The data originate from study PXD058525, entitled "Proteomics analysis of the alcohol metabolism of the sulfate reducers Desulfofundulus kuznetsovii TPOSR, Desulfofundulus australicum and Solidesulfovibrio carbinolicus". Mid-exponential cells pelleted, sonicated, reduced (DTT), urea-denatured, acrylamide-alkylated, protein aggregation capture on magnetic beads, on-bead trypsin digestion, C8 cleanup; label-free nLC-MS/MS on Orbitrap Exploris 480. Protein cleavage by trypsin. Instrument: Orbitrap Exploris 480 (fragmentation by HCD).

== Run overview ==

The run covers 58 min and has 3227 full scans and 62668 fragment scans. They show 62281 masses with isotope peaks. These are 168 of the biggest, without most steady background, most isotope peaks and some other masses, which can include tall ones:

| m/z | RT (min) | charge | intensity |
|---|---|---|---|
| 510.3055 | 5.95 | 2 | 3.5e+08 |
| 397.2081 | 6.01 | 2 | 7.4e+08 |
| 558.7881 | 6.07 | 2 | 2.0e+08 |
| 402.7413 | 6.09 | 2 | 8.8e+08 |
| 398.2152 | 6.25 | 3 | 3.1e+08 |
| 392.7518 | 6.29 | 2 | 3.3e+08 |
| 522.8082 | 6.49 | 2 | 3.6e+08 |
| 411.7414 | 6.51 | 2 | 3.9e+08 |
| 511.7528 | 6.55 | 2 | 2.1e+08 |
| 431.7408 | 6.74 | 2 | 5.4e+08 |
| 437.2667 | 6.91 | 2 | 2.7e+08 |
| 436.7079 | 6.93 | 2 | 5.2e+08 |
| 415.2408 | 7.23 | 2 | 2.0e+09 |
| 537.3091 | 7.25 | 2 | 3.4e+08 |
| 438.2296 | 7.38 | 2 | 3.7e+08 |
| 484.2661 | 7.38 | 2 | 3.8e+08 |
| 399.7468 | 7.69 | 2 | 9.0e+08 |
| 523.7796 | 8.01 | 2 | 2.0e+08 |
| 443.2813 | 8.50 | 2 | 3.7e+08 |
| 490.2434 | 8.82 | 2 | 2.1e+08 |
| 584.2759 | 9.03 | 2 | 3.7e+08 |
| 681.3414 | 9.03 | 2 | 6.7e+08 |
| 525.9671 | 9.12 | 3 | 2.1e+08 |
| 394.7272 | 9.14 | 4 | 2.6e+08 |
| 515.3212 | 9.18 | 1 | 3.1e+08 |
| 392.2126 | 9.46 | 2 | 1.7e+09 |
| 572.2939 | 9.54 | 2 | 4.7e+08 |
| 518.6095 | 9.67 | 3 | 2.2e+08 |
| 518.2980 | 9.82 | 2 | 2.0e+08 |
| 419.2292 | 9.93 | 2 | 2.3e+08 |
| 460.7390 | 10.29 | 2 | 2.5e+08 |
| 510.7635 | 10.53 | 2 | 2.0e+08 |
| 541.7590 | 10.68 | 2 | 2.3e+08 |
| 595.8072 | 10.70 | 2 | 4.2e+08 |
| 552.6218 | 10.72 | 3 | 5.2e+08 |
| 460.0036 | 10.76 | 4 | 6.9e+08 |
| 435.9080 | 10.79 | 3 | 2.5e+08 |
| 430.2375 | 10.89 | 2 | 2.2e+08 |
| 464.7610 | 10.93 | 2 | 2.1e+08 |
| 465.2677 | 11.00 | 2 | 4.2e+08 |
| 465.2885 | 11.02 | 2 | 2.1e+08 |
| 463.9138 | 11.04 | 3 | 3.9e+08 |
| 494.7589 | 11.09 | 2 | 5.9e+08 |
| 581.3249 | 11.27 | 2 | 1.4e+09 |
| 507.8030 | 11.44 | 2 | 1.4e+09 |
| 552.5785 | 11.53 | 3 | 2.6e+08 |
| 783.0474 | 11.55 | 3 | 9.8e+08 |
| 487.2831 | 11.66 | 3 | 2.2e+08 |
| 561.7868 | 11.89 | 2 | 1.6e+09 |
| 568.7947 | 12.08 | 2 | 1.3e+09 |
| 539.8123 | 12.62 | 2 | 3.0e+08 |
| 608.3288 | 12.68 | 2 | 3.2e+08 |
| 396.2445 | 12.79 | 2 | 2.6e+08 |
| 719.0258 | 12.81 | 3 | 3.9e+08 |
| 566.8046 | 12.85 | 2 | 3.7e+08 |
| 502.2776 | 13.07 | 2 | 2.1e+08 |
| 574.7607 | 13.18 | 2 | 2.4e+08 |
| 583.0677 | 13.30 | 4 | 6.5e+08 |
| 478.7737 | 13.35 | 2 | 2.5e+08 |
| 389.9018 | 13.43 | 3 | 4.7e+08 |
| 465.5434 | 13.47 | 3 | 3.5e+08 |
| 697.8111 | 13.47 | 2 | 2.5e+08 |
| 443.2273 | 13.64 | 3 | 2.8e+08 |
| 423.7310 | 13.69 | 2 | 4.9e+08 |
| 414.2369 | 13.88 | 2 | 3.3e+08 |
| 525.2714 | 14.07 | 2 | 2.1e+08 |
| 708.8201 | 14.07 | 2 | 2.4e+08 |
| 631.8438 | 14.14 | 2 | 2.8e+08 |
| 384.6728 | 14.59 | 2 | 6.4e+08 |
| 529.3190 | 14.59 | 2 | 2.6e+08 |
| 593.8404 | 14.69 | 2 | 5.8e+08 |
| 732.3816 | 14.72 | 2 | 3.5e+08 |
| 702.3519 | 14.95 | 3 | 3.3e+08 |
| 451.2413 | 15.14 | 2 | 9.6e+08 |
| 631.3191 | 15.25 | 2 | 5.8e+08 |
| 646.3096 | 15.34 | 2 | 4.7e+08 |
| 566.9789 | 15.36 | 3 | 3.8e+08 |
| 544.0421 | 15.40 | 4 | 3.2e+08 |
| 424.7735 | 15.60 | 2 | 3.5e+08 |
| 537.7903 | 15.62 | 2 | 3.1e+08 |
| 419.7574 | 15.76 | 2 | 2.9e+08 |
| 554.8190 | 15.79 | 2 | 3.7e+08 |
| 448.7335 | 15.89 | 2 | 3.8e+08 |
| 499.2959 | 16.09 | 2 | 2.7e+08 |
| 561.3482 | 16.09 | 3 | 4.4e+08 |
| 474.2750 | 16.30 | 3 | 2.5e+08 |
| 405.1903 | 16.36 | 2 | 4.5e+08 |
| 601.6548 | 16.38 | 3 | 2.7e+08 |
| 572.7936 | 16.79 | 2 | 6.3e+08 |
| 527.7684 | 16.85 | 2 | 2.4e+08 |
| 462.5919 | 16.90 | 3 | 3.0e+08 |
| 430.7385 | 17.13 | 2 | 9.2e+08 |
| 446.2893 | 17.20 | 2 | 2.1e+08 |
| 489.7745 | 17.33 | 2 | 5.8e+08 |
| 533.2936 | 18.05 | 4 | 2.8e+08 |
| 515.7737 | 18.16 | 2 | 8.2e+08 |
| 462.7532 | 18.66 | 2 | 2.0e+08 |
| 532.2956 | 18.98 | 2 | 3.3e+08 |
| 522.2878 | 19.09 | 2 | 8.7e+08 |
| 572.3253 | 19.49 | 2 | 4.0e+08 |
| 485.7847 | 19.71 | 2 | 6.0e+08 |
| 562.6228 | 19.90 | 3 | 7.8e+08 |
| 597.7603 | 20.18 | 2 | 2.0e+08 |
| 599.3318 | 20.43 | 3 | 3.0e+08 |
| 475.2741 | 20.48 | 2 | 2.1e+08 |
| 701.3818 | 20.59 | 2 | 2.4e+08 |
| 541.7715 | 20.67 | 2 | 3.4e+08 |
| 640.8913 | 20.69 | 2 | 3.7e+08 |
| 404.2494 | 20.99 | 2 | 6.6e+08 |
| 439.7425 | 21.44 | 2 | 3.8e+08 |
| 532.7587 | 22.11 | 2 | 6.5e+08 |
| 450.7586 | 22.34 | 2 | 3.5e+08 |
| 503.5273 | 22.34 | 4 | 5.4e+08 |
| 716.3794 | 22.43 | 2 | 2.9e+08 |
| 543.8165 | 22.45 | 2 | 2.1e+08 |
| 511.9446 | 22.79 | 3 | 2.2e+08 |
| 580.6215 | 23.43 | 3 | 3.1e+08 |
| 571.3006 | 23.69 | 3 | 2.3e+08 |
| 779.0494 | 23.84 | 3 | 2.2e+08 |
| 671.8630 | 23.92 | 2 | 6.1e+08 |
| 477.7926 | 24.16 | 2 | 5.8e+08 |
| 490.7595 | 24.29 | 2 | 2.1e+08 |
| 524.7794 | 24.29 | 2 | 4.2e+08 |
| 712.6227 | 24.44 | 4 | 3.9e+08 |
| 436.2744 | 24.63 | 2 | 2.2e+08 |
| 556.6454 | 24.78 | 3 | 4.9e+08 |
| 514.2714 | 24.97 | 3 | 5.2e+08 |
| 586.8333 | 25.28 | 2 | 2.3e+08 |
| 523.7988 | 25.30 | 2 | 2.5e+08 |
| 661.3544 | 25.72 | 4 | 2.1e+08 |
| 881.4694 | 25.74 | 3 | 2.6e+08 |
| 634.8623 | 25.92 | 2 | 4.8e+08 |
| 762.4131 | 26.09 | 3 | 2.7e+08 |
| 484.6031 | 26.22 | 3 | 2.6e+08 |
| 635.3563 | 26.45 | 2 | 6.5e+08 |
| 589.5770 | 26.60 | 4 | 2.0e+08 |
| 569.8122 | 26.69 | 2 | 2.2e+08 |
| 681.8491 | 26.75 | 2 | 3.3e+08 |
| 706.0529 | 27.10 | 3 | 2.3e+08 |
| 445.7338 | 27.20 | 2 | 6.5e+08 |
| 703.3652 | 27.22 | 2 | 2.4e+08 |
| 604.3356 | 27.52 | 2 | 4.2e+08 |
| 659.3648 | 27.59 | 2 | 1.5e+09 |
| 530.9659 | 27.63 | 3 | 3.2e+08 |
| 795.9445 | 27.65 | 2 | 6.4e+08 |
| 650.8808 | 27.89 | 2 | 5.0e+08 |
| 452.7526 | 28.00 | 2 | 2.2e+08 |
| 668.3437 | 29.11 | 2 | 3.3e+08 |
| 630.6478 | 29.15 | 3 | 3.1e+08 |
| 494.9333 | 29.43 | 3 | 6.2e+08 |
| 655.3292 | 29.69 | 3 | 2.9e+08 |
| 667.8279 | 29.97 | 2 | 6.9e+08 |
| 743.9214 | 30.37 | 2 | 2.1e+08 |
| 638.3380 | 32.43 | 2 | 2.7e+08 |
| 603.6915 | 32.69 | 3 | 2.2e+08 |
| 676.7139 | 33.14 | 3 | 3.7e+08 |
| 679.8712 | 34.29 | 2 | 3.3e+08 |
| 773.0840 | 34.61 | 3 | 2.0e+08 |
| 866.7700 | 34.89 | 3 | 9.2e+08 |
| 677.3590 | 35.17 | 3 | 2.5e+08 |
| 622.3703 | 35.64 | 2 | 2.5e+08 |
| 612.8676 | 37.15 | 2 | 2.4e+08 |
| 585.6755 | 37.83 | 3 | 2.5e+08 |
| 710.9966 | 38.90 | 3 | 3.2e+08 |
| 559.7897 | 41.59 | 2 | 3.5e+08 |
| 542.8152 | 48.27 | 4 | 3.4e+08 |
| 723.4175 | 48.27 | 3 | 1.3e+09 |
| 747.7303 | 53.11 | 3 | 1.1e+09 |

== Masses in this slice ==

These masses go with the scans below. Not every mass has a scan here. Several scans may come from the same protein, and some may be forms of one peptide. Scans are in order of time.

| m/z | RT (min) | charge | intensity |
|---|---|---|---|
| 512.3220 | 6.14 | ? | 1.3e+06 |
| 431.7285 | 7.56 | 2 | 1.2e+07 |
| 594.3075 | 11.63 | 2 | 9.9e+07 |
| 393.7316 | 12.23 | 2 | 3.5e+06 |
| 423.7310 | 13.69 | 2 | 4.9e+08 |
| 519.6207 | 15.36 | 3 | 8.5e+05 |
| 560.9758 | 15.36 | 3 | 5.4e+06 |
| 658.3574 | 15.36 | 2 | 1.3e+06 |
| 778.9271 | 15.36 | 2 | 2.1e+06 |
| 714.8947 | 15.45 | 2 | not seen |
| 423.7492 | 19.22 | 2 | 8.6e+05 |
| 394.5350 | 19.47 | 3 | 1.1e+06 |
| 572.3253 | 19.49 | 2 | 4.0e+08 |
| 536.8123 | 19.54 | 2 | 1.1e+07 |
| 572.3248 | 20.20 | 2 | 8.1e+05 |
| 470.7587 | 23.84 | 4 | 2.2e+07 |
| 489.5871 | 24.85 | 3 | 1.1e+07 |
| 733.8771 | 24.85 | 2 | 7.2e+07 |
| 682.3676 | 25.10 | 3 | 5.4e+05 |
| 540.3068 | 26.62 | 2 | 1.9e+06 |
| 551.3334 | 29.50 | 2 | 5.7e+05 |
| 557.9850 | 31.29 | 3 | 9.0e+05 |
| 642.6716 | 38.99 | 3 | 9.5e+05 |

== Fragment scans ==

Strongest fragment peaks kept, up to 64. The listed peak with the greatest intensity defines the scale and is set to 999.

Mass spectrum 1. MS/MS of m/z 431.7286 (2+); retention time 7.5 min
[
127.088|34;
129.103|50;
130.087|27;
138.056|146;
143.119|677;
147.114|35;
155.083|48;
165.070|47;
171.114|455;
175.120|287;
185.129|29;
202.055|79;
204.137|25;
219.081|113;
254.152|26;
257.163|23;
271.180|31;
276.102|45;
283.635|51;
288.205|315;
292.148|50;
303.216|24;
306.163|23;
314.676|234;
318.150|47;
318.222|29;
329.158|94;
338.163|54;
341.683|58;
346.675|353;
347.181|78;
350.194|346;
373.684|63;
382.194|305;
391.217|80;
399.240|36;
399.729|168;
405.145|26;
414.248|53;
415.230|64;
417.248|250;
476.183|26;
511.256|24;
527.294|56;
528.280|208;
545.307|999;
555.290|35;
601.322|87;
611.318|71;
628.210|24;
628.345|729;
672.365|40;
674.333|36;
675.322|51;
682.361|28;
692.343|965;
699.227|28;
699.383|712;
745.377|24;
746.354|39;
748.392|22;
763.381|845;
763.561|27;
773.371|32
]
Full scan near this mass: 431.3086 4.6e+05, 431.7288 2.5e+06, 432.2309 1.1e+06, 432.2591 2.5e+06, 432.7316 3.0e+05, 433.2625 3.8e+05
Fragment annotation: 175.120 = y(1); 288.205 = y(2); 417.248 = y(3); 545.307 = y(4); 692.343 = y(5); 346.675 = y(5)++; 763.381 = y(6); 382.194 = y(6)++; 171.114 = b(2); 318.150 = b(3); 271.180 = y(2)-NH3; 399.240 = y(3)-H2O; 527.294 = y(4)-H2O; 528.280 = y(4)-NH3; 628.345 = y(5)-CH4SO; 674.333 = y(5)-H2O; 675.322 = y(5)-NH3; 314.676 = y(5)-CH4SO++; 338.163 = y(5)-NH3++; 699.383 = y(6)-CH4SO; 745.377 = y(6)-H2O; 746.354 = y(6)-NH3; 350.194 = y(6)-CH4SO++; 373.684 = y(6)-NH3++; 254.152 = b(3)-CH4SO; 511.256 = b(5)-CH4SO; 143.119 = a(2); 399.729 = prec-CH4SO++; 219.081 = AM[Oxidation] internal; 276.102 = M[Oxidation]Q internal; 405.145 = M[Oxidation]QE internal; 476.183 = AM[Oxidation]QE internal
Assignment: VAM[Oxidation]QELR 99%

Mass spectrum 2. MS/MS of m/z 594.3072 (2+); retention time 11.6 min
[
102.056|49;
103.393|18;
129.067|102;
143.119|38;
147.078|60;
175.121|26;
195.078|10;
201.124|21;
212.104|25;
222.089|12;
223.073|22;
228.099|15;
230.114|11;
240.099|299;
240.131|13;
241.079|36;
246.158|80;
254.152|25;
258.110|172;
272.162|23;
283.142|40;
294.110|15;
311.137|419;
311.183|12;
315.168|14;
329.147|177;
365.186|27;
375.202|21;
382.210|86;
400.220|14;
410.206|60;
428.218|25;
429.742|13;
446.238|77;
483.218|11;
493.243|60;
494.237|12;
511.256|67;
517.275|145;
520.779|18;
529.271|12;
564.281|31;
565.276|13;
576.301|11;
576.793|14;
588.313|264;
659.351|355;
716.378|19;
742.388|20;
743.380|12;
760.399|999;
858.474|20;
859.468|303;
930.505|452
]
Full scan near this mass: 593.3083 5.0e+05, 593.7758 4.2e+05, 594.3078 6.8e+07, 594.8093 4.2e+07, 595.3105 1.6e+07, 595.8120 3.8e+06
Fragment annotation: 175.121 = y(1); 246.158 = y(2); 375.202 = y(3); 446.238 = y(4); 517.275 = y(5); 588.313 = y(6); 659.351 = y(7); 760.399 = y(8); 859.468 = y(9); 930.505 = y(10); 258.110 = b(2); 329.147 = b(3); 428.218 = b(4); 742.388 = y(8)-H2O; 743.380 = y(8)-NH3; 520.779 = y(11)-H2O++; 240.099 = b(2)-H2O; 311.137 = b(3)-H2O; 410.206 = b(4)-H2O; 511.256 = b(5)-H2O; 102.056 = a(1); 230.114 = a(2); 400.220 = a(4); 201.124 = VT internal; 254.152 = AVT-H2O internal; 272.162 = AVT internal; 315.168 = TAAA internal
Assignment: EQAVTAAAAEAR 99%

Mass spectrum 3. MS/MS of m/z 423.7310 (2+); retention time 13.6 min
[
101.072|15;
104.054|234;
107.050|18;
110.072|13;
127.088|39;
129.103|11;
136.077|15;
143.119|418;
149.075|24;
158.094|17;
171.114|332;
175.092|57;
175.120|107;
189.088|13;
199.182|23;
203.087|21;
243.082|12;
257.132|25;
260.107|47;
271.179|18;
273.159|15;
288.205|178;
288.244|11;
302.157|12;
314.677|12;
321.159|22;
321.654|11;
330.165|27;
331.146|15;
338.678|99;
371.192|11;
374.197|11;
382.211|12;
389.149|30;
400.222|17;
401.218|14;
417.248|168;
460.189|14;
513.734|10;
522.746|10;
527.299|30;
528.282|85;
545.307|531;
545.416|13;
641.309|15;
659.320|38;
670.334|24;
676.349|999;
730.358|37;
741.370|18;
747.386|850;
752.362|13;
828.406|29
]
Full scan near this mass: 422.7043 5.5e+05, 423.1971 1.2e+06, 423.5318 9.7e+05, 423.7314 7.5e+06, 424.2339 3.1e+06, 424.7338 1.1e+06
Against scan 1, this peptide measures about 16.00 Da lighter. Shared peaks include that scan's b(2), y(1), y(2), y(3) and y(4). Shifted by that mass, divided by the ion's charge: that scan's b(3) to 302.157, y(5) to 676.349, y(5)++ to 338.678, y(6) to 747.386, y(6)++ to 374.197.
Fragment annotation: 175.120 = y(1); 288.205 = y(2); 417.248 = y(3); 545.307 = y(4); 273.159 = y(4)++; 676.349 = y(5); 338.678 = y(5)++; 747.386 = y(6); 374.197 = y(6)++; 171.114 = b(2); 302.157 = b(3); 158.094 = y(1)-NH3; 271.179 = y(2)-NH3; 400.222 = y(3)-NH3; 527.299 = y(4)-H2O; 528.282 = y(4)-NH3; 659.320 = y(5)-NH3; 330.165 = y(5)-NH3++; 730.358 = y(6)-NH3; 143.119 = a(2); 175.092 = AM-CO internal; 203.087 = AM internal; 260.107 = MQ internal; 331.146 = AMQ internal; 371.192 = QEL internal; 389.149 = MQE internal; 460.189 = AMQE internal; 101.072 = Q immonium; 104.054 = M immonium
Assignment: VAMQELR 99%

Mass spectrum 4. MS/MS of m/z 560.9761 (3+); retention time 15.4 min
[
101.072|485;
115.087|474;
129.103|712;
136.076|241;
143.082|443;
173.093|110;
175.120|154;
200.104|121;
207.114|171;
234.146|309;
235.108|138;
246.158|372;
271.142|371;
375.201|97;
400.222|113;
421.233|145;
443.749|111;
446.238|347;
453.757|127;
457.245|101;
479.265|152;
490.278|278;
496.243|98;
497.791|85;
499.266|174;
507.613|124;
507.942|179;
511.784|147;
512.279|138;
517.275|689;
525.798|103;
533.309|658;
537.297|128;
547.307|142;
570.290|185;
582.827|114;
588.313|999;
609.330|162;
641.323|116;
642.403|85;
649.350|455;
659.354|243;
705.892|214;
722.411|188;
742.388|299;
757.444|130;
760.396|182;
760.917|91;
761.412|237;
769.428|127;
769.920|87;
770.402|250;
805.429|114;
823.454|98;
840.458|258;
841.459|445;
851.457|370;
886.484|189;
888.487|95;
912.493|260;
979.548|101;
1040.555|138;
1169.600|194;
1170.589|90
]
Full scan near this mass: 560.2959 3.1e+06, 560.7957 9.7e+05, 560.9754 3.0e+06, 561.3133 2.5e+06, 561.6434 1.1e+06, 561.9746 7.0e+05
Against scan 2, the neutral mass is about 493.31 Da heavier. Recurring here: scan 2's y(1), y(2), y(3), y(4), y(5), y(6) and y(7).
Fragment annotation: 175.120 = y(1); 246.158 = y(2); 375.201 = y(3); 446.238 = y(4); 517.275 = y(5); 588.313 = y(6); 659.354 = y(7); 742.388 = y(8); 841.459 = y(9); 421.233 = y(9)++; 912.493 = y(10); 1040.555 = y(11); 1169.600 = y(12); 649.350 = y(13)++; 705.892 = y(14)++; 769.920 = y(15)++; 537.297 = y(16)+++; 143.082 = b(2); 271.142 = b(3); 769.428 = b(7); 840.458 = b(8); 511.784 = b(10)++; 547.307 = b(11)++; 582.827 = b(12)++; 499.266 = y(5)-H2O; 823.454 = y(9)-H2O; 760.917 = y(15)-H2O++; 761.412 = y(15)-NH3++; 115.087 = a(2); 200.104 = AQ internal; 457.245 = KEQA internal; 101.072 = Q immonium
Assignment: AAQIKEQAVT[Dehydrated]AAAAEAR 85%

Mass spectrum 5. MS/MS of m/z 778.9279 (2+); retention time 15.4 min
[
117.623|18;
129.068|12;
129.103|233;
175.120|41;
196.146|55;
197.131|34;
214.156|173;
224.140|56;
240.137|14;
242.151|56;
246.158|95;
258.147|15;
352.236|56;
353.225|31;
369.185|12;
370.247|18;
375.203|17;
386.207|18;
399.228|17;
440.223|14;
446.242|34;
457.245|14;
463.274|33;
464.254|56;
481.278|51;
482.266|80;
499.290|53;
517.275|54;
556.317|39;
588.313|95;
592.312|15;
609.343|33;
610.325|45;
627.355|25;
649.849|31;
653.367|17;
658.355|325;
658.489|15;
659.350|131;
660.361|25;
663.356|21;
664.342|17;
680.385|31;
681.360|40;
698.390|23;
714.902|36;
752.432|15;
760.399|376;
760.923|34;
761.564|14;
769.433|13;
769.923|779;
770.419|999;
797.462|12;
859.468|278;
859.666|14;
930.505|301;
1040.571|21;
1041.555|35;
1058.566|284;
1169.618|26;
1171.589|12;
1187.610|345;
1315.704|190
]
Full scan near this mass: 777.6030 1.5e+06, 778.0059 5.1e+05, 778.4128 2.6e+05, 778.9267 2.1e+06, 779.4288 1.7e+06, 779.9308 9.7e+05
Compared with scan 2, this peptide measures about 369.24 Da heavier. Shared peaks include that scan's y(3), y(4), y(5), y(6), y(7), y(8), y(9) and y(10). Moved by the same mass: scan 2's b(2) to 627.355 (b(5) here), b(3) to 698.390 (b(6) here), b(4) to 797.462 (b(7) here).
Fragment annotation: 175.120 = y(1); 246.158 = y(2); 375.203 = y(3); 446.242 = y(4); 517.275 = y(5); 588.313 = y(6); 659.350 = y(7); 760.399 = y(8); 859.468 = y(9); 930.505 = y(10); 1058.566 = y(11); 1187.610 = y(12); 1315.704 = y(13); 658.355 = y(13)++; 714.902 = y(14)++; 242.151 = b(2); 370.247 = b(3); 499.290 = b(4); 627.355 = b(5); 698.390 = b(6); 797.462 = b(7); 399.228 = b(7)++; 1040.571 = b(10); 556.317 = b(11)++; 457.245 = y(10)-NH3++; 649.849 = y(13)-NH3++; 224.140 = b(2)-H2O; 352.236 = b(3)-H2O; 353.225 = b(3)-NH3; 481.278 = b(4)-H2O; 482.266 = b(4)-NH3; 609.343 = b(5)-H2O; 610.325 = b(5)-NH3; 681.360 = b(6)-NH3; 214.156 = a(2); 769.923 = prec-H2O++; 770.419 = prec-NH3++; 240.137 = KE-H2O internal; 258.147 = KE internal; 386.207 = KEQ internal
Assignment: QIKEQAVTAAAAEAR 99%

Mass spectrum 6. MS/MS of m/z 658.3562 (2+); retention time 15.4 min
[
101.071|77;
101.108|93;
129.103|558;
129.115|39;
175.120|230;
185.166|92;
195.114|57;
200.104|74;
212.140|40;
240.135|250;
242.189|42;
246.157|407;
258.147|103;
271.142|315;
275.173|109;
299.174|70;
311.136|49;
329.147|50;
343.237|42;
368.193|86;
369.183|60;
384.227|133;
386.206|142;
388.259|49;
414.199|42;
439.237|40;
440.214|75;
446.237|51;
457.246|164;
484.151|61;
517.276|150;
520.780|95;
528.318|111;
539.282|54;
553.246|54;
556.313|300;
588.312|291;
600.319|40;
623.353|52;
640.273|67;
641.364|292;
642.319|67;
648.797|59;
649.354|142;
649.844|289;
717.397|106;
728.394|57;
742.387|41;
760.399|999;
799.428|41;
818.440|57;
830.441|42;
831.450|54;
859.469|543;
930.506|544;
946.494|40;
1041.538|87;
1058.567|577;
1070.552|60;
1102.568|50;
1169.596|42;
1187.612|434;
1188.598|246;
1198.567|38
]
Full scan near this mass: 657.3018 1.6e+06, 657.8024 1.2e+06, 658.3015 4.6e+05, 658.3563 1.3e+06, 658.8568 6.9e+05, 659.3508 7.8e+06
Against scan 2, this peptide measures about 128.10 Da heavier. Shared peaks include scan 2's y(1), y(2), y(4), y(5), y(6), y(8), y(9) and y(10). Shifted by that mass: scan 2's b(2) to 386.206 (b(3) here), b(3) to 457.246 (b(4) here), b(4) to 556.313 (b(5) here).
Fragment annotation: 175.120 = y(1); 246.157 = y(2); 446.237 = y(4); 517.276 = y(5); 588.312 = y(6); 760.399 = y(8); 859.469 = y(9); 930.506 = y(10); 1058.567 = y(11); 1187.612 = y(12); 258.147 = b(2); 386.206 = b(3); 457.246 = b(4); 556.313 = b(5); 728.394 = b(7); 799.428 = b(8); 1070.552 = b(11); 642.319 = y(7)-NH3; 742.387 = y(8)-H2O; 1041.538 = y(11)-NH3; 520.780 = y(11)-H2O++; 1169.596 = y(12)-H2O; 240.135 = b(2)-H2O; 368.193 = b(3)-H2O; 369.183 = b(3)-NH3; 439.237 = b(4)-H2O; 440.214 = b(4)-NH3; 539.282 = b(5)-NH3; 101.108 = a(1); 528.318 = a(5); 649.354 = prec-H2O++; 649.844 = prec-NH3++; 200.104 = QA internal; 299.174 = QAV internal; 311.136 = EQA-H2O internal; 329.147 = EQA internal; 101.071 = Q immonium; 129.115 = R immonium
Assignment: KEQAVTAAAAEAR 99%

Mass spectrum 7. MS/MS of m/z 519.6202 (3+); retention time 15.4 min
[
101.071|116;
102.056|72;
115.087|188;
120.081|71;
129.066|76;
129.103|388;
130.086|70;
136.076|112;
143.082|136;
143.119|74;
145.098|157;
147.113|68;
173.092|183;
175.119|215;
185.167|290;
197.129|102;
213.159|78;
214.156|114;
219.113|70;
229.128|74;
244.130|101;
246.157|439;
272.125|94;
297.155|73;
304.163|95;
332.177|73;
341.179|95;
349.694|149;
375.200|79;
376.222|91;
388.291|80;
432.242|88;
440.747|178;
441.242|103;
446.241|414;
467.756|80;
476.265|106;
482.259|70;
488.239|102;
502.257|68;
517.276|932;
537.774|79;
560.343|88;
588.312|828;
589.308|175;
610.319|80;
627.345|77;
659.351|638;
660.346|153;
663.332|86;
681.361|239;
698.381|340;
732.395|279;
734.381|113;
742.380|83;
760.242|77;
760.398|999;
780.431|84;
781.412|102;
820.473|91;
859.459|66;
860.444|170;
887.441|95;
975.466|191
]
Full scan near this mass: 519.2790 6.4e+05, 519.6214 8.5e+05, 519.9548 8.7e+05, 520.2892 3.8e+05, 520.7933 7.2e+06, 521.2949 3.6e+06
The same neutral mass as scan 5, in a different charge state and at about the same time. The peaks in common include scan 5's y(2), y(3), y(4), y(5), y(6), y(7), y(8) and y(9).
Fragment annotation: 175.119 = y(1); 246.157 = y(2); 375.200 = y(3); 446.241 = y(4); 517.276 = y(5); 588.312 = y(6); 659.351 = y(7); 760.398 = y(8); 859.459 = y(9); 627.345 = b(5); 698.381 = b(6); 349.694 = b(6)++; 229.128 = y(2)-NH3; 742.380 = y(8)-H2O; 482.259 = b(4)-NH3; 610.319 = b(5)-NH3; 681.361 = b(6)-NH3; 341.179 = b(6)-NH3++; 780.431 = b(7)-NH3; 440.747 = b(8)-H2O++; 441.242 = b(8)-NH3++; 476.265 = b(9)-H2O++; 101.071 = a(1); 214.156 = a(2); 115.087 = AA-CO internal; 143.082 = AA internal; 145.098 = TA-CO internal; 173.092 = TA internal; 244.130 = TAA internal; 272.125 = AAE internal; 102.056 = E immonium
Assignment: QIKEQAVTAAAAEAR 99%

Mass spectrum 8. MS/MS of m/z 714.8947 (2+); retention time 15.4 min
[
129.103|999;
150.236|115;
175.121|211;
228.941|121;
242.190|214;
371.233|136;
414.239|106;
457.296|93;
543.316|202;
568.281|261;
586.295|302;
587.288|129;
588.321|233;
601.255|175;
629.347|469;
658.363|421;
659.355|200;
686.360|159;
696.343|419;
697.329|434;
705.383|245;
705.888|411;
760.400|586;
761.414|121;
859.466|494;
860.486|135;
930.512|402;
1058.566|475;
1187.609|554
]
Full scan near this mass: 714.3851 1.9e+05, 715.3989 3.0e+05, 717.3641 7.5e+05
Relative to scan 6, the neutral mass is about 113.08 Da heavier. The peaks in common include that scan's y(1), y(6), y(8), y(9), y(10), y(11) and y(12). Shifted by that mass: scan 6's b(2) to 371.233 (b(3) here).
Fragment annotation: 175.121 = y(1); 588.321 = y(6); 659.355 = y(7); 760.400 = y(8); 859.466 = y(9); 930.512 = y(10); 1058.566 = y(11); 1187.609 = y(12); 658.363 = y(13)++; 242.190 = b(2); 371.233 = b(3); 705.888 = prec-H2O++
Assignment: IKEQAVTAAAAEAR 99%

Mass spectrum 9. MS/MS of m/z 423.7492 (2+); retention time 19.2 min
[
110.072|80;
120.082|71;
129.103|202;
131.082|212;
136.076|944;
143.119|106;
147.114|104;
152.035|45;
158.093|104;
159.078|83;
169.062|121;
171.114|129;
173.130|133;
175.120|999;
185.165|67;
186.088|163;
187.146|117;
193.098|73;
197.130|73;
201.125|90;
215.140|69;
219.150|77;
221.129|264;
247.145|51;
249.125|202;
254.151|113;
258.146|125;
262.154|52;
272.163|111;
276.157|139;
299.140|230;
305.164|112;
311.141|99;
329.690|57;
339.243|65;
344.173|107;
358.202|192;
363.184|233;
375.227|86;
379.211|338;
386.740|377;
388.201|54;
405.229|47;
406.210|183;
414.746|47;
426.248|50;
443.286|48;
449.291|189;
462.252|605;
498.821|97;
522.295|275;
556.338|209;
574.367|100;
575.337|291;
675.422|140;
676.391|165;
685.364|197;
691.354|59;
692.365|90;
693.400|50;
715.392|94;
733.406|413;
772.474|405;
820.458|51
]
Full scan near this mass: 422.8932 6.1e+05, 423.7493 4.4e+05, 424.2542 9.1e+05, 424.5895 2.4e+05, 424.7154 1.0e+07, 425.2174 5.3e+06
Fragment annotation: 175.120 = y(1); 363.184 = y(3); 462.252 = y(4); 575.337 = y(5); 676.391 = y(6); 733.406 = y(7); 171.114 = b(2); 272.163 = b(3); 158.093 = y(1)-NH3; 329.690 = y(6)-H2O++; 715.392 = y(7)-H2O; 358.202 = y(7)-H2O++; 254.151 = b(3)-H2O; 143.119 = a(2); 414.746 = prec-H2O++
Assignment: LGTLVMGR 95%

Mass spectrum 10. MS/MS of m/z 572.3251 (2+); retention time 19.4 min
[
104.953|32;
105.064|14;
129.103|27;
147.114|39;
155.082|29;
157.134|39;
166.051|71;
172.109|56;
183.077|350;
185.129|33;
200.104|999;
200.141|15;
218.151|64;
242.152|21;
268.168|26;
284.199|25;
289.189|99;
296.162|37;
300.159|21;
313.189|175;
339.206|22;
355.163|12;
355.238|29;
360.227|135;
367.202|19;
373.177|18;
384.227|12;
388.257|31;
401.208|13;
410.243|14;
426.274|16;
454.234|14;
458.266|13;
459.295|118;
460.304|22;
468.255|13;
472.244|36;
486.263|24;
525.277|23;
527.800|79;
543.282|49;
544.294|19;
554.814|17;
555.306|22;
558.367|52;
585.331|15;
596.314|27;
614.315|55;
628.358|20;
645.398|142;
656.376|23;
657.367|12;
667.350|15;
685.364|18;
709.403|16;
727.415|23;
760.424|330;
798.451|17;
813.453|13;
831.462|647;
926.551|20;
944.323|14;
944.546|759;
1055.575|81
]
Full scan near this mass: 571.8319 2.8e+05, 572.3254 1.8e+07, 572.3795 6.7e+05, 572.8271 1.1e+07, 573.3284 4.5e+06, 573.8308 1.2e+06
Fragment annotation: 147.114 = y(1); 218.151 = y(2); 289.189 = y(3); 360.227 = y(4); 459.295 = y(5); 558.367 = y(6); 645.398 = y(7); 760.424 = y(8); 831.462 = y(9); 944.546 = y(10); 200.104 = b(2); 313.189 = b(3); 384.227 = b(4); 129.103 = y(1)-H2O; 200.141 = y(2)-H2O; 813.453 = y(9)-H2O; 1055.575 = y(11)-NH3; 527.800 = y(11)-H2O++; 183.077 = b(2)-NH3; 296.162 = b(3)-NH3; 367.202 = b(4)-NH3; 667.350 = b(7)-H2O; 172.109 = a(2); 157.134 = LA-CO internal; 185.129 = LA internal; 242.152 = QL internal; 300.159 = LAD internal; 373.177 = ADSV internal; 401.208 = DSVV internal
Assignment: AQLADSVVAAAK 99%

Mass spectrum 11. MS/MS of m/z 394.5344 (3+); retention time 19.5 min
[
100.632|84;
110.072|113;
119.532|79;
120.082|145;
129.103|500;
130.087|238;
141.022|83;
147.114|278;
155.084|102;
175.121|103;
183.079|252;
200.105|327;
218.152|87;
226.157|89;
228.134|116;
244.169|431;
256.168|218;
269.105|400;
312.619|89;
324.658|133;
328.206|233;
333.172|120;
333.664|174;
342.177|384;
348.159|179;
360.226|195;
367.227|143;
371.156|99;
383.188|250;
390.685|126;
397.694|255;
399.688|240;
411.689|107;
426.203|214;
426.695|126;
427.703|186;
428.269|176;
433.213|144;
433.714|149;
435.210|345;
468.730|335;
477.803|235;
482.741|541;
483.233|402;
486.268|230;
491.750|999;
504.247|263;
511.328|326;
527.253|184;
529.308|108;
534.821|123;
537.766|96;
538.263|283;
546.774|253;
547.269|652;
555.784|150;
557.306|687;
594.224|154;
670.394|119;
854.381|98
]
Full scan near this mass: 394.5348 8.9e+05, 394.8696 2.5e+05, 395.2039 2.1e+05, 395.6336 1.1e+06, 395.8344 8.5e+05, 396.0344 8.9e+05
Relative to scan 10, this peptide measures about 37.95 Da heavier. The peaks in common include that scan's b(2), y(1), y(2) and y(4).
Fragment annotation: 147.114 = y(1); 218.152 = y(2); 360.226 = y(4); 399.688 = y(8)++; 435.210 = y(9)++; 491.750 = y(10)++; 555.784 = y(11)++; 200.105 = b(2); 129.103 = y(1)-H2O; 130.087 = y(1)-NH3; 390.685 = y(8)-H2O++; 426.203 = y(9)-H2O++; 426.695 = y(9)-NH3++; 482.741 = y(10)-H2O++; 483.233 = y(10)-NH3++; 546.774 = y(11)-H2O++; 547.269 = y(11)-NH3++; 183.079 = b(2)-NH3
Assignment: AQLADSVVAAAK with a calcium ion in place of two protons (+37.947 Da); the site is not settled 90%

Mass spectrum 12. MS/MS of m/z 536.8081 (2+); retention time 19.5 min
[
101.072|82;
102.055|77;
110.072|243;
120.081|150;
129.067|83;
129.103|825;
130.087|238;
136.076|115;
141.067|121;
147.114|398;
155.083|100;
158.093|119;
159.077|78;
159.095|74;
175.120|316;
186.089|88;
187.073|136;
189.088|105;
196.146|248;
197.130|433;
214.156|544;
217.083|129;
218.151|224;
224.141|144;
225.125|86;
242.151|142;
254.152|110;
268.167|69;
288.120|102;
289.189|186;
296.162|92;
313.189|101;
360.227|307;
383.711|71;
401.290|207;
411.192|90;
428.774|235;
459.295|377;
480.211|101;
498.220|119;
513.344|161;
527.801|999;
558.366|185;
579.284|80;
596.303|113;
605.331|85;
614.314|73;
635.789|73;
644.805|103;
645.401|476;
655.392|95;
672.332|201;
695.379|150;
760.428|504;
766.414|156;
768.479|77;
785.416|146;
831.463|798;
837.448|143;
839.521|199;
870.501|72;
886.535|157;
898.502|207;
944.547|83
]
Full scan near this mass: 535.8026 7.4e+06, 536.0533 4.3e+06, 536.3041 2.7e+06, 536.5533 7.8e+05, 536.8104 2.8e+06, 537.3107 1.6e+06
Relative to scan 10, this peptide measures about 71.03 Da lighter. The peaks in common include that scan's y(3), y(4), y(5), y(6), y(7), y(8), y(9) and y(10). Moved by the same mass: scan 10's b(3) to 242.151 (b(2) here), b(4) to 313.189 (b(3) here).
Fragment annotation: 147.114 = y(1); 218.151 = y(2); 289.189 = y(3); 360.227 = y(4); 459.295 = y(5); 558.366 = y(6); 645.401 = y(7); 760.428 = y(8); 831.463 = y(9); 944.547 = y(10); 242.151 = b(2); 313.189 = b(3); 614.314 = b(6); 129.103 = y(1)-H2O; 130.087 = y(1)-NH3; 224.141 = b(2)-H2O; 225.125 = b(2)-NH3; 296.162 = b(3)-NH3; 411.192 = b(4)-NH3; 498.220 = b(5)-NH3; 596.303 = b(6)-H2O; 695.379 = b(7)-H2O; 766.414 = b(8)-H2O; 837.448 = b(9)-H2O; 101.072 = a(1); 214.156 = a(2); 527.801 = prec-H2O++; 159.077 = AD-CO internal; 187.073 = AD internal
Assignment: QLADSVVAAAK 99%

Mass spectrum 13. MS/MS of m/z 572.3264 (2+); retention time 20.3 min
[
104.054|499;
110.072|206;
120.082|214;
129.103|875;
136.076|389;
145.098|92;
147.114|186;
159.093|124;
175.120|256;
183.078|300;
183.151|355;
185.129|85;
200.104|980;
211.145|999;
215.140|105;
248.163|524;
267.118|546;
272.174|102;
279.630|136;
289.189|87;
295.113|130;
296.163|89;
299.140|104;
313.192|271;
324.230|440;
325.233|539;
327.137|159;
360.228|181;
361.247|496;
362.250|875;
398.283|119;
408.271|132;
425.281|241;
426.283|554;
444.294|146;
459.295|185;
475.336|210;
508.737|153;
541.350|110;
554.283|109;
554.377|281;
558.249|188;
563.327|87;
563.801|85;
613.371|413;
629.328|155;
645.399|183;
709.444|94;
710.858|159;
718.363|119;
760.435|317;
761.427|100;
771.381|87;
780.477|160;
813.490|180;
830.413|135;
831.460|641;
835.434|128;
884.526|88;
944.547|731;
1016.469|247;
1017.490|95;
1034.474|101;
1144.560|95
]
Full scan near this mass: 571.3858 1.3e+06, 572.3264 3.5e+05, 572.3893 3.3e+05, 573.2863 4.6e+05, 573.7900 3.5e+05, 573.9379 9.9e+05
The same precursor as scan 10. The peaks in common include scan 10's y(1), y(3), y(4), y(5), y(7), y(8), y(9) and y(10).
Fragment annotation: 147.114 = y(1); 289.189 = y(3); 360.228 = y(4); 459.295 = y(5); 645.399 = y(7); 760.435 = y(8); 831.460 = y(9); 944.547 = y(10); 200.104 = b(2); 313.192 = b(3); 129.103 = y(1)-H2O; 183.078 = b(2)-NH3; 296.163 = b(3)-NH3; 563.327 = prec-H2O++
Assignment: AQLADSVVAAAK 99%

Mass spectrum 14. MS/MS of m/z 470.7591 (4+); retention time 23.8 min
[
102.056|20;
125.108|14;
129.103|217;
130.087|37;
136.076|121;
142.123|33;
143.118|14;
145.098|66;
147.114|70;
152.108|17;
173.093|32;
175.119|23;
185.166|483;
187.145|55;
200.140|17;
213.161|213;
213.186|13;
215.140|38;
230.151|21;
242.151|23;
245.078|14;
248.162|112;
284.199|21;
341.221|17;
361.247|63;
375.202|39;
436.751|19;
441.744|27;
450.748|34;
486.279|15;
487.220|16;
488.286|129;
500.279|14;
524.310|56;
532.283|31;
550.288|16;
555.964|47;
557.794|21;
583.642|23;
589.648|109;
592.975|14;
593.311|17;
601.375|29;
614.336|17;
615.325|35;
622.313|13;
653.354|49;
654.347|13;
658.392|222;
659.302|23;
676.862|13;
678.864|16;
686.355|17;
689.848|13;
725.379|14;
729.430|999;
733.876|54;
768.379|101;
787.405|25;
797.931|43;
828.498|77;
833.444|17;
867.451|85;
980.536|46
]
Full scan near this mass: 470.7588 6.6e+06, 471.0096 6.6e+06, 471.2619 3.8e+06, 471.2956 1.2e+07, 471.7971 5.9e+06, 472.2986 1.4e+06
Fragment annotation: 147.114 = y(1); 248.162 = y(2); 361.247 = y(3); 524.310 = y(4); 653.354 = y(5); 768.379 = y(6); 867.451 = y(7); 980.536 = y(8); 733.876 = y(12)++; 797.931 = y(13)++; 532.283 = y(13)+++; 833.444 = y(14)++; 555.964 = y(14)+++; 589.648 = y(15)+++; 215.140 = b(2); 450.748 = b(8)++; 614.336 = b(11)++; 678.864 = b(12)++; 129.103 = y(1)-H2O; 130.087 = y(1)-NH3; 230.151 = y(2)-H2O; 441.744 = b(8)-H2O++; 187.145 = a(2); 487.220 = KDQD internal; 102.056 = E immonium; 136.076 = Y immonium
Assignment: LTAKDQDKLVDEYLTK 99%
Likely also present: LVAGILAER, charge 2, m/z 471.30; its peaks: 175.119 = y(1); 213.161 = b(2); 284.199 = b(3); 341.221 = b(4); 375.202 = y(3); 488.286 = y(4); 658.392 = y(6); 729.430 = y(7); 828.498 = y(8)

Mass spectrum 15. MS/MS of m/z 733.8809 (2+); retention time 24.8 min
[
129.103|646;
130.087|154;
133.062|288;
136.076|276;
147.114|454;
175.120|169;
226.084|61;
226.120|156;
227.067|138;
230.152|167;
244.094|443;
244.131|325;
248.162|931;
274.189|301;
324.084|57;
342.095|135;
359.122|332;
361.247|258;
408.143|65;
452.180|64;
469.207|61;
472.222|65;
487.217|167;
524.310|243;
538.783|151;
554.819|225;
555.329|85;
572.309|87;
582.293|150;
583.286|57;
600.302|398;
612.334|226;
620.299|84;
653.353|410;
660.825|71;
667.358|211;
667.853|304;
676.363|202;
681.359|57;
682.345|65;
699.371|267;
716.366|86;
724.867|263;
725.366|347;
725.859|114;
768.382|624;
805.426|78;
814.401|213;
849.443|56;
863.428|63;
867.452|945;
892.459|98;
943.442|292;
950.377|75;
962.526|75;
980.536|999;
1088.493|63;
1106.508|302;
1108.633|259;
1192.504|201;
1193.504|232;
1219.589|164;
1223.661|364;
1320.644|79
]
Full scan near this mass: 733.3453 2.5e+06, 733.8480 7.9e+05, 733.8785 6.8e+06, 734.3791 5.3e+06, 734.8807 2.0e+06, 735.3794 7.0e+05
Relative to scan 14, the neutral mass is about 413.26 Da lighter. Recurring here: that scan's y(1), y(2), y(3), y(4), y(5), y(6), y(7) and y(8). Moved by the same mass, divided by the ion's charge: that scan's b(12)++ to 472.222 (b(8)++ here).
Fragment annotation: 147.114 = y(1); 248.162 = y(2); 361.247 = y(3); 524.310 = y(4); 653.353 = y(5); 768.382 = y(6); 867.452 = y(7); 980.536 = y(8); 1108.633 = y(9); 554.819 = y(9)++; 1223.661 = y(10); 612.334 = y(10)++; 676.363 = y(11)++; 244.094 = b(2); 359.122 = b(3); 487.217 = b(4); 600.302 = b(5); 699.371 = b(6); 814.401 = b(7); 943.442 = b(8); 472.222 = b(8)++; 1106.508 = b(9); 1219.589 = b(10); 1320.644 = b(11); 660.825 = b(11)++; 129.103 = y(1)-H2O; 130.087 = y(1)-NH3; 230.152 = y(2)-H2O; 849.443 = y(7)-H2O; 962.526 = y(8)-H2O; 667.358 = y(11)-H2O++; 667.853 = y(11)-NH3++; 226.084 = b(2)-H2O; 227.067 = b(2)-NH3; 342.095 = b(3)-NH3; 469.207 = b(4)-H2O; 582.293 = b(5)-H2O; 681.359 = b(6)-H2O; 682.345 = b(6)-NH3; 1088.493 = b(9)-H2O; 572.309 = a(5); 724.867 = prec-H2O++; 725.366 = prec-NH3++; 244.131 = DK internal; 408.143 = DEY internal; 136.076 = Y immonium
Assignment: DQDKLVDEYLTK 99%

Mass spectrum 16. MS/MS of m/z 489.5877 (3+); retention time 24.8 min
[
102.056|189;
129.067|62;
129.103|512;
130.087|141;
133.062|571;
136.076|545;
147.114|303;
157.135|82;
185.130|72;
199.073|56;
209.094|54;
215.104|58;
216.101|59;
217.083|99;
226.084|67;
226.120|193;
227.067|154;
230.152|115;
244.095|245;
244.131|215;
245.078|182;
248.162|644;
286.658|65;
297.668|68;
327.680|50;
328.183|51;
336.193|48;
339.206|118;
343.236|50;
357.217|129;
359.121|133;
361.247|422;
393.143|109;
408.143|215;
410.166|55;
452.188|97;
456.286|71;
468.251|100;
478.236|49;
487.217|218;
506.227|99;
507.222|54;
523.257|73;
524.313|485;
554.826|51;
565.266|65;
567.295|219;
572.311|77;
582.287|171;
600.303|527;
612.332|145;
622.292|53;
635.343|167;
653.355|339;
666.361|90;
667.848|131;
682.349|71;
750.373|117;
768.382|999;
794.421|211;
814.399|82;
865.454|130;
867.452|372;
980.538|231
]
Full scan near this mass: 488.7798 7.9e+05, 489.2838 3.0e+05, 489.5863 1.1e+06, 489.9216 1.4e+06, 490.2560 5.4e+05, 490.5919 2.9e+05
The same neutral mass as scan 15, at another charge and at about the same time. Shared peaks include that scan's y(2), y(3), y(4), y(5), y(6), y(7), y(8) and y(10)++.
Fragment annotation: 147.114 = y(1); 248.162 = y(2); 361.247 = y(3); 524.313 = y(4); 653.355 = y(5); 768.382 = y(6); 867.452 = y(7); 980.538 = y(8); 612.332 = y(10)++; 244.095 = b(2); 359.121 = b(3); 487.217 = b(4); 600.303 = b(5); 814.399 = b(7); 129.103 = y(1)-H2O; 130.087 = y(1)-NH3; 230.152 = y(2)-H2O; 343.236 = y(3)-H2O; 635.343 = y(5)-H2O; 750.373 = y(6)-H2O; 667.848 = y(11)-NH3++; 226.084 = b(2)-H2O; 227.067 = b(2)-NH3; 582.287 = b(5)-H2O; 682.349 = b(6)-NH3; 216.101 = a(2); 572.311 = a(5); 215.104 = VD internal; 217.083 = DE-CO internal; 244.131 = DK internal; 245.078 = DE internal; 357.217 = DKL internal; 408.143 = DEY internal; 456.286 = DKLV internal; 102.056 = E immonium; 136.076 = Y immonium
Assignment: DQDKLVDEYLTK 99%

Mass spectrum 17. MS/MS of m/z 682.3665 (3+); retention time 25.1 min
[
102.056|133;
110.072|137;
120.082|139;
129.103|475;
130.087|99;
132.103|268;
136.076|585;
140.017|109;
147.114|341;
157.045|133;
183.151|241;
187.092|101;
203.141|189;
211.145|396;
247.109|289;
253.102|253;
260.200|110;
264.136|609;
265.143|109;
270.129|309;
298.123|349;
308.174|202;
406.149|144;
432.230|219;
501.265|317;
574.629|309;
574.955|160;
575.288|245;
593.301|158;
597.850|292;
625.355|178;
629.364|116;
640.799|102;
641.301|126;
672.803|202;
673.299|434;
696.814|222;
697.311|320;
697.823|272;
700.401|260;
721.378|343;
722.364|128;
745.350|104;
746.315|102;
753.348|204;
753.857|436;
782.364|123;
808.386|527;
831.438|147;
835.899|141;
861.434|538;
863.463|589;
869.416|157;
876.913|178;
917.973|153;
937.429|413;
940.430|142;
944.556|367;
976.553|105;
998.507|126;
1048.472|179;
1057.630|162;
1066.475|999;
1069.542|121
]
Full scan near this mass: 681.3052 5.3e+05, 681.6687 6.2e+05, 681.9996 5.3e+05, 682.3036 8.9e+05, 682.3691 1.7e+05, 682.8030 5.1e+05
Fragment annotation: 147.114 = y(1); 501.265 = y(5); 629.364 = y(6); 700.401 = y(7); 863.463 = y(8); 432.230 = y(8)++; 976.553 = y(9); 861.434 = y(16)++; 917.973 = y(17)++; 211.145 = b(2); 721.378 = b(7); 998.507 = b(9); 1069.542 = b(10); 129.103 = y(1)-H2O; 130.087 = y(1)-NH3; 183.151 = a(2); 136.076 = Y immonium
Assignment: LPLPQGDYNAIYAKPDAAK 99%

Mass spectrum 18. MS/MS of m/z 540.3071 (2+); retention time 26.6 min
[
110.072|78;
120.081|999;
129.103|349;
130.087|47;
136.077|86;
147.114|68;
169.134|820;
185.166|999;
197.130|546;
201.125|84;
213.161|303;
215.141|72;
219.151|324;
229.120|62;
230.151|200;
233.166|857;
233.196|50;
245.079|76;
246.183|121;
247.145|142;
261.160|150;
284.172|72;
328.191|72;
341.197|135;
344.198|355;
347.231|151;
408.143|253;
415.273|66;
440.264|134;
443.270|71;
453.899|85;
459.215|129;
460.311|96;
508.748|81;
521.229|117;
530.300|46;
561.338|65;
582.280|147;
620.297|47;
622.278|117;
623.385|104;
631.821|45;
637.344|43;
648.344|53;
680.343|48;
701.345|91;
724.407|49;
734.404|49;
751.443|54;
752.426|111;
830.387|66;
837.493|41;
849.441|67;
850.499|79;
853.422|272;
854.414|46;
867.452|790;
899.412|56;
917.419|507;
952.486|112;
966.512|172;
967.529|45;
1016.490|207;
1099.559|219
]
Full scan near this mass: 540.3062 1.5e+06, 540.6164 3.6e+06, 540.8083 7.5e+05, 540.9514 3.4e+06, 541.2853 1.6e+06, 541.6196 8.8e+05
Fragment annotation: 246.183 = y(2); 347.231 = y(3); 460.311 = y(4); 623.385 = y(5); 752.426 = y(6); 867.452 = y(7); 966.512 = y(8); 213.161 = b(2); 328.191 = b(3); 620.297 = b(5); 734.404 = y(6)-H2O; 849.441 = y(7)-H2O; 185.166 = a(2); 408.143 = DEY internal; 521.229 = DEYL internal; 136.077 = Y immonium
Assignment: LVDEYLTKV 99%

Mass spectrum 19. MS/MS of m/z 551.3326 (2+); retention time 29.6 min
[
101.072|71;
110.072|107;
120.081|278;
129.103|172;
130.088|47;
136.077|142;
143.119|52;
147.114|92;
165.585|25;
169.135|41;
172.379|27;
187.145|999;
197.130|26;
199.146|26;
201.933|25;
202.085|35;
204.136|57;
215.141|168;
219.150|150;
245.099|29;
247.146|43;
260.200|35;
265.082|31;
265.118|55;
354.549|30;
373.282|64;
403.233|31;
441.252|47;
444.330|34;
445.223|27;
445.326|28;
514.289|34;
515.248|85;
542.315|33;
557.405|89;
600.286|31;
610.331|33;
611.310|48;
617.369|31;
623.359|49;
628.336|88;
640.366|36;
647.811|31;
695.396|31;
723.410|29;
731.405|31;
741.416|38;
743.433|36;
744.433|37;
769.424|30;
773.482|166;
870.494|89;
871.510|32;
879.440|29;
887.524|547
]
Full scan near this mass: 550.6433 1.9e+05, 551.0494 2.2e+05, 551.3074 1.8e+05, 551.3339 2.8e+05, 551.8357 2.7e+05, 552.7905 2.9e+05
Fragment annotation: 147.114 = y(1); 260.200 = y(2); 373.282 = y(3); 557.405 = y(5); 773.482 = y(7); 887.524 = y(8); 215.141 = b(2); 129.103 = y(1)-H2O; 130.088 = y(1)-NH3; 870.494 = y(8)-NH3; 197.130 = b(2)-H2O; 187.145 = a(2); 202.085 = NS internal
Assignment: TLNSELALLK 99%

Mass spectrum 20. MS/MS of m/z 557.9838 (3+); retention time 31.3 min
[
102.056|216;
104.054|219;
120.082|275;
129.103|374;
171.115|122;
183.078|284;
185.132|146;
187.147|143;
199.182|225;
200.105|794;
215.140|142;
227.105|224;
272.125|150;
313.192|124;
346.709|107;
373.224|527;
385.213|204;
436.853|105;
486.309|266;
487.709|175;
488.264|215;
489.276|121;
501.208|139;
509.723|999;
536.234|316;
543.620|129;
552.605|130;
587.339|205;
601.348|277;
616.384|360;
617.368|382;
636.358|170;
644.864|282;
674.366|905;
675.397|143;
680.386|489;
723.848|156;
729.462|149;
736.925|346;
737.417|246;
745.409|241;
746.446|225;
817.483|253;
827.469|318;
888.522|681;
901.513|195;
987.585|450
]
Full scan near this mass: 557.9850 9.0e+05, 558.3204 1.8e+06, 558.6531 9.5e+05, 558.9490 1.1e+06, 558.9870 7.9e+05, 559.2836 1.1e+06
Compared with scan 13, this peptide measures about 528.29 Da heavier. Shared peaks include scan 13's b(2) and b(3). Shifted by that mass: scan 13's y(3) to 817.483 (y(8) here), y(4) to 888.522 (y(9) here), y(5) to 987.585 (y(10) here).
Fragment annotation: 746.446 = y(7); 817.483 = y(8); 888.522 = y(9); 987.585 = y(10); 644.864 = y(13)++; 680.386 = y(14)++; 736.925 = y(15)++; 200.105 = b(2); 313.192 = b(3); 129.103 = y(1)-H2O; 636.358 = y(13)-NH3++; 183.078 = b(2)-NH3; 102.056 = E immonium
Assignment: AQLADSVVAAAKASLEK 99%

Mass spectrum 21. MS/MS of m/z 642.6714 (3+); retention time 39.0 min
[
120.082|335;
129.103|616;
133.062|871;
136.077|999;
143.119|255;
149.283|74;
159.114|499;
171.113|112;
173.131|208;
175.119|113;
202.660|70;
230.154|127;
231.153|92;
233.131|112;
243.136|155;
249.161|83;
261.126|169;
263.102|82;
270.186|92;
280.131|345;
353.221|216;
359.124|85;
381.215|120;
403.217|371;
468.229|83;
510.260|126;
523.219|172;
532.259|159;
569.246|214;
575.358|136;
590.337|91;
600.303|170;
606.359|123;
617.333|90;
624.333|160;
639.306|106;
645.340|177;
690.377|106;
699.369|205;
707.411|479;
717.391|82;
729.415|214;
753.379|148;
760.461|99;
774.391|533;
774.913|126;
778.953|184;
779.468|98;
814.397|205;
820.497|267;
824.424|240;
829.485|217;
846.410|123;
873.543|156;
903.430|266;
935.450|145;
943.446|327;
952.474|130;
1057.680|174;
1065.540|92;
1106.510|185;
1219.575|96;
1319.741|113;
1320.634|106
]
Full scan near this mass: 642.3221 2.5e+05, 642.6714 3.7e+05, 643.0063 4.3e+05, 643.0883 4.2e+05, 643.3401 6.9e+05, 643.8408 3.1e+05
Compared with scan 15, this peptide measures about 459.25 Da heavier. The peaks in common include scan 15's b(3), b(5), b(6), b(7), b(8), b(9), b(10) and b(11). Shifted by that mass: scan 15's y(1) to 606.359 (y(5) here), y(2) to 707.411 (y(6) here), y(3) to 820.497 (y(7) here).
Fragment annotation: 133.062 = y(1); 280.131 = y(2); 606.359 = y(5); 707.411 = y(6); 820.497 = y(7); 359.124 = b(3); 600.303 = b(5); 699.369 = b(6); 814.397 = b(7); 943.446 = b(8); 1106.510 = b(9); 1219.575 = b(10); 1320.634 = b(11); 263.102 = y(2)-NH3; 690.377 = y(6)-NH3; 120.082 = F immonium; 136.077 = Y immonium
Assignment: DQDKLVDEYLTKVVFN 99%

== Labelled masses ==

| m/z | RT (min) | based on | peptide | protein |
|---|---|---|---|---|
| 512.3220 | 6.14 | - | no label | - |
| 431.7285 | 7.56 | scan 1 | VAM[Oxidation]QELR | atpF |
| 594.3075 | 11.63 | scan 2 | EQAVTAAAAEAR | atpF |
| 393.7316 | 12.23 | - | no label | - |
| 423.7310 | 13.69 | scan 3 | VAMQELR | atpF |
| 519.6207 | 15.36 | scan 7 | QIKEQAVTAAAAEAR | atpF |
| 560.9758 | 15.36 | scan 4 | AAQIKEQAVT[Dehydrated]AAAAEAR | atpF |
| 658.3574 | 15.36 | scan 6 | KEQAVTAAAAEAR | atpF |
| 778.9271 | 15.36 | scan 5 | QIKEQAVTAAAAEAR | atpF |
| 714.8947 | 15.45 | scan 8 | IKEQAVTAAAAEAR | atpF |
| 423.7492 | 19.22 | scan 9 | LGTLVMGR | Sensory/regulatory protein RpfC (A0A4V0YQE0) |
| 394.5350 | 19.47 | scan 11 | AQLADSVVAAAK with a calcium ion in place of two protons (+37.947 Da); the site is not settled | atpF |
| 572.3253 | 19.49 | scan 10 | AQLADSVVAAAK | atpF |
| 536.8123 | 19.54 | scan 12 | QLADSVVAAAK | atpF |
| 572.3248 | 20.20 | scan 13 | AQLADSVVAAAK | atpF |
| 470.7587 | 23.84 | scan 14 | LTAKDQDKLVDEYLTK | atpF |
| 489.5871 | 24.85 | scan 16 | DQDKLVDEYLTK | atpF |
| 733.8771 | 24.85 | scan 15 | DQDKLVDEYLTK | atpF |
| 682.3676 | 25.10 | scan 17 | LPLPQGDYNAIYAKPDAAK | Sensory/regulatory protein RpfC (A0A4V0YQE0) |
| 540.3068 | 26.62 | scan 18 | LVDEYLTKV | atpF |
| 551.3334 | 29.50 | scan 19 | TLNSELALLK | Sensory/regulatory protein RpfC (A0A4V0YQE0) |
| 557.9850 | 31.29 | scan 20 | AQLADSVVAAAKASLEK | atpF |
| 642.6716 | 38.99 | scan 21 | DQDKLVDEYLTKVVFN | atpF |

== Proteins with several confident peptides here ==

- Scans 1, 2, 3, 4, 5, 6, 7, 8, 10, 11, 12, 13, 14, 15, 16, 18, 20 and 21: 13 peptides of ATP synthase subunit b (atpF, A0A4P6HP38, Solidesulfovibrio carbinolicus). These scans cover residues 130-170 and 172-191 of its 191 residues.
- Scans 9, 17 and 19: 3 peptides of Sensory/regulatory protein RpfC (C3Y92_01435, A0A4V0YQE0, Solidesulfovibrio carbinolicus). These scans cover residues 205-212, 647-665 and 825-834 of its 939 residues.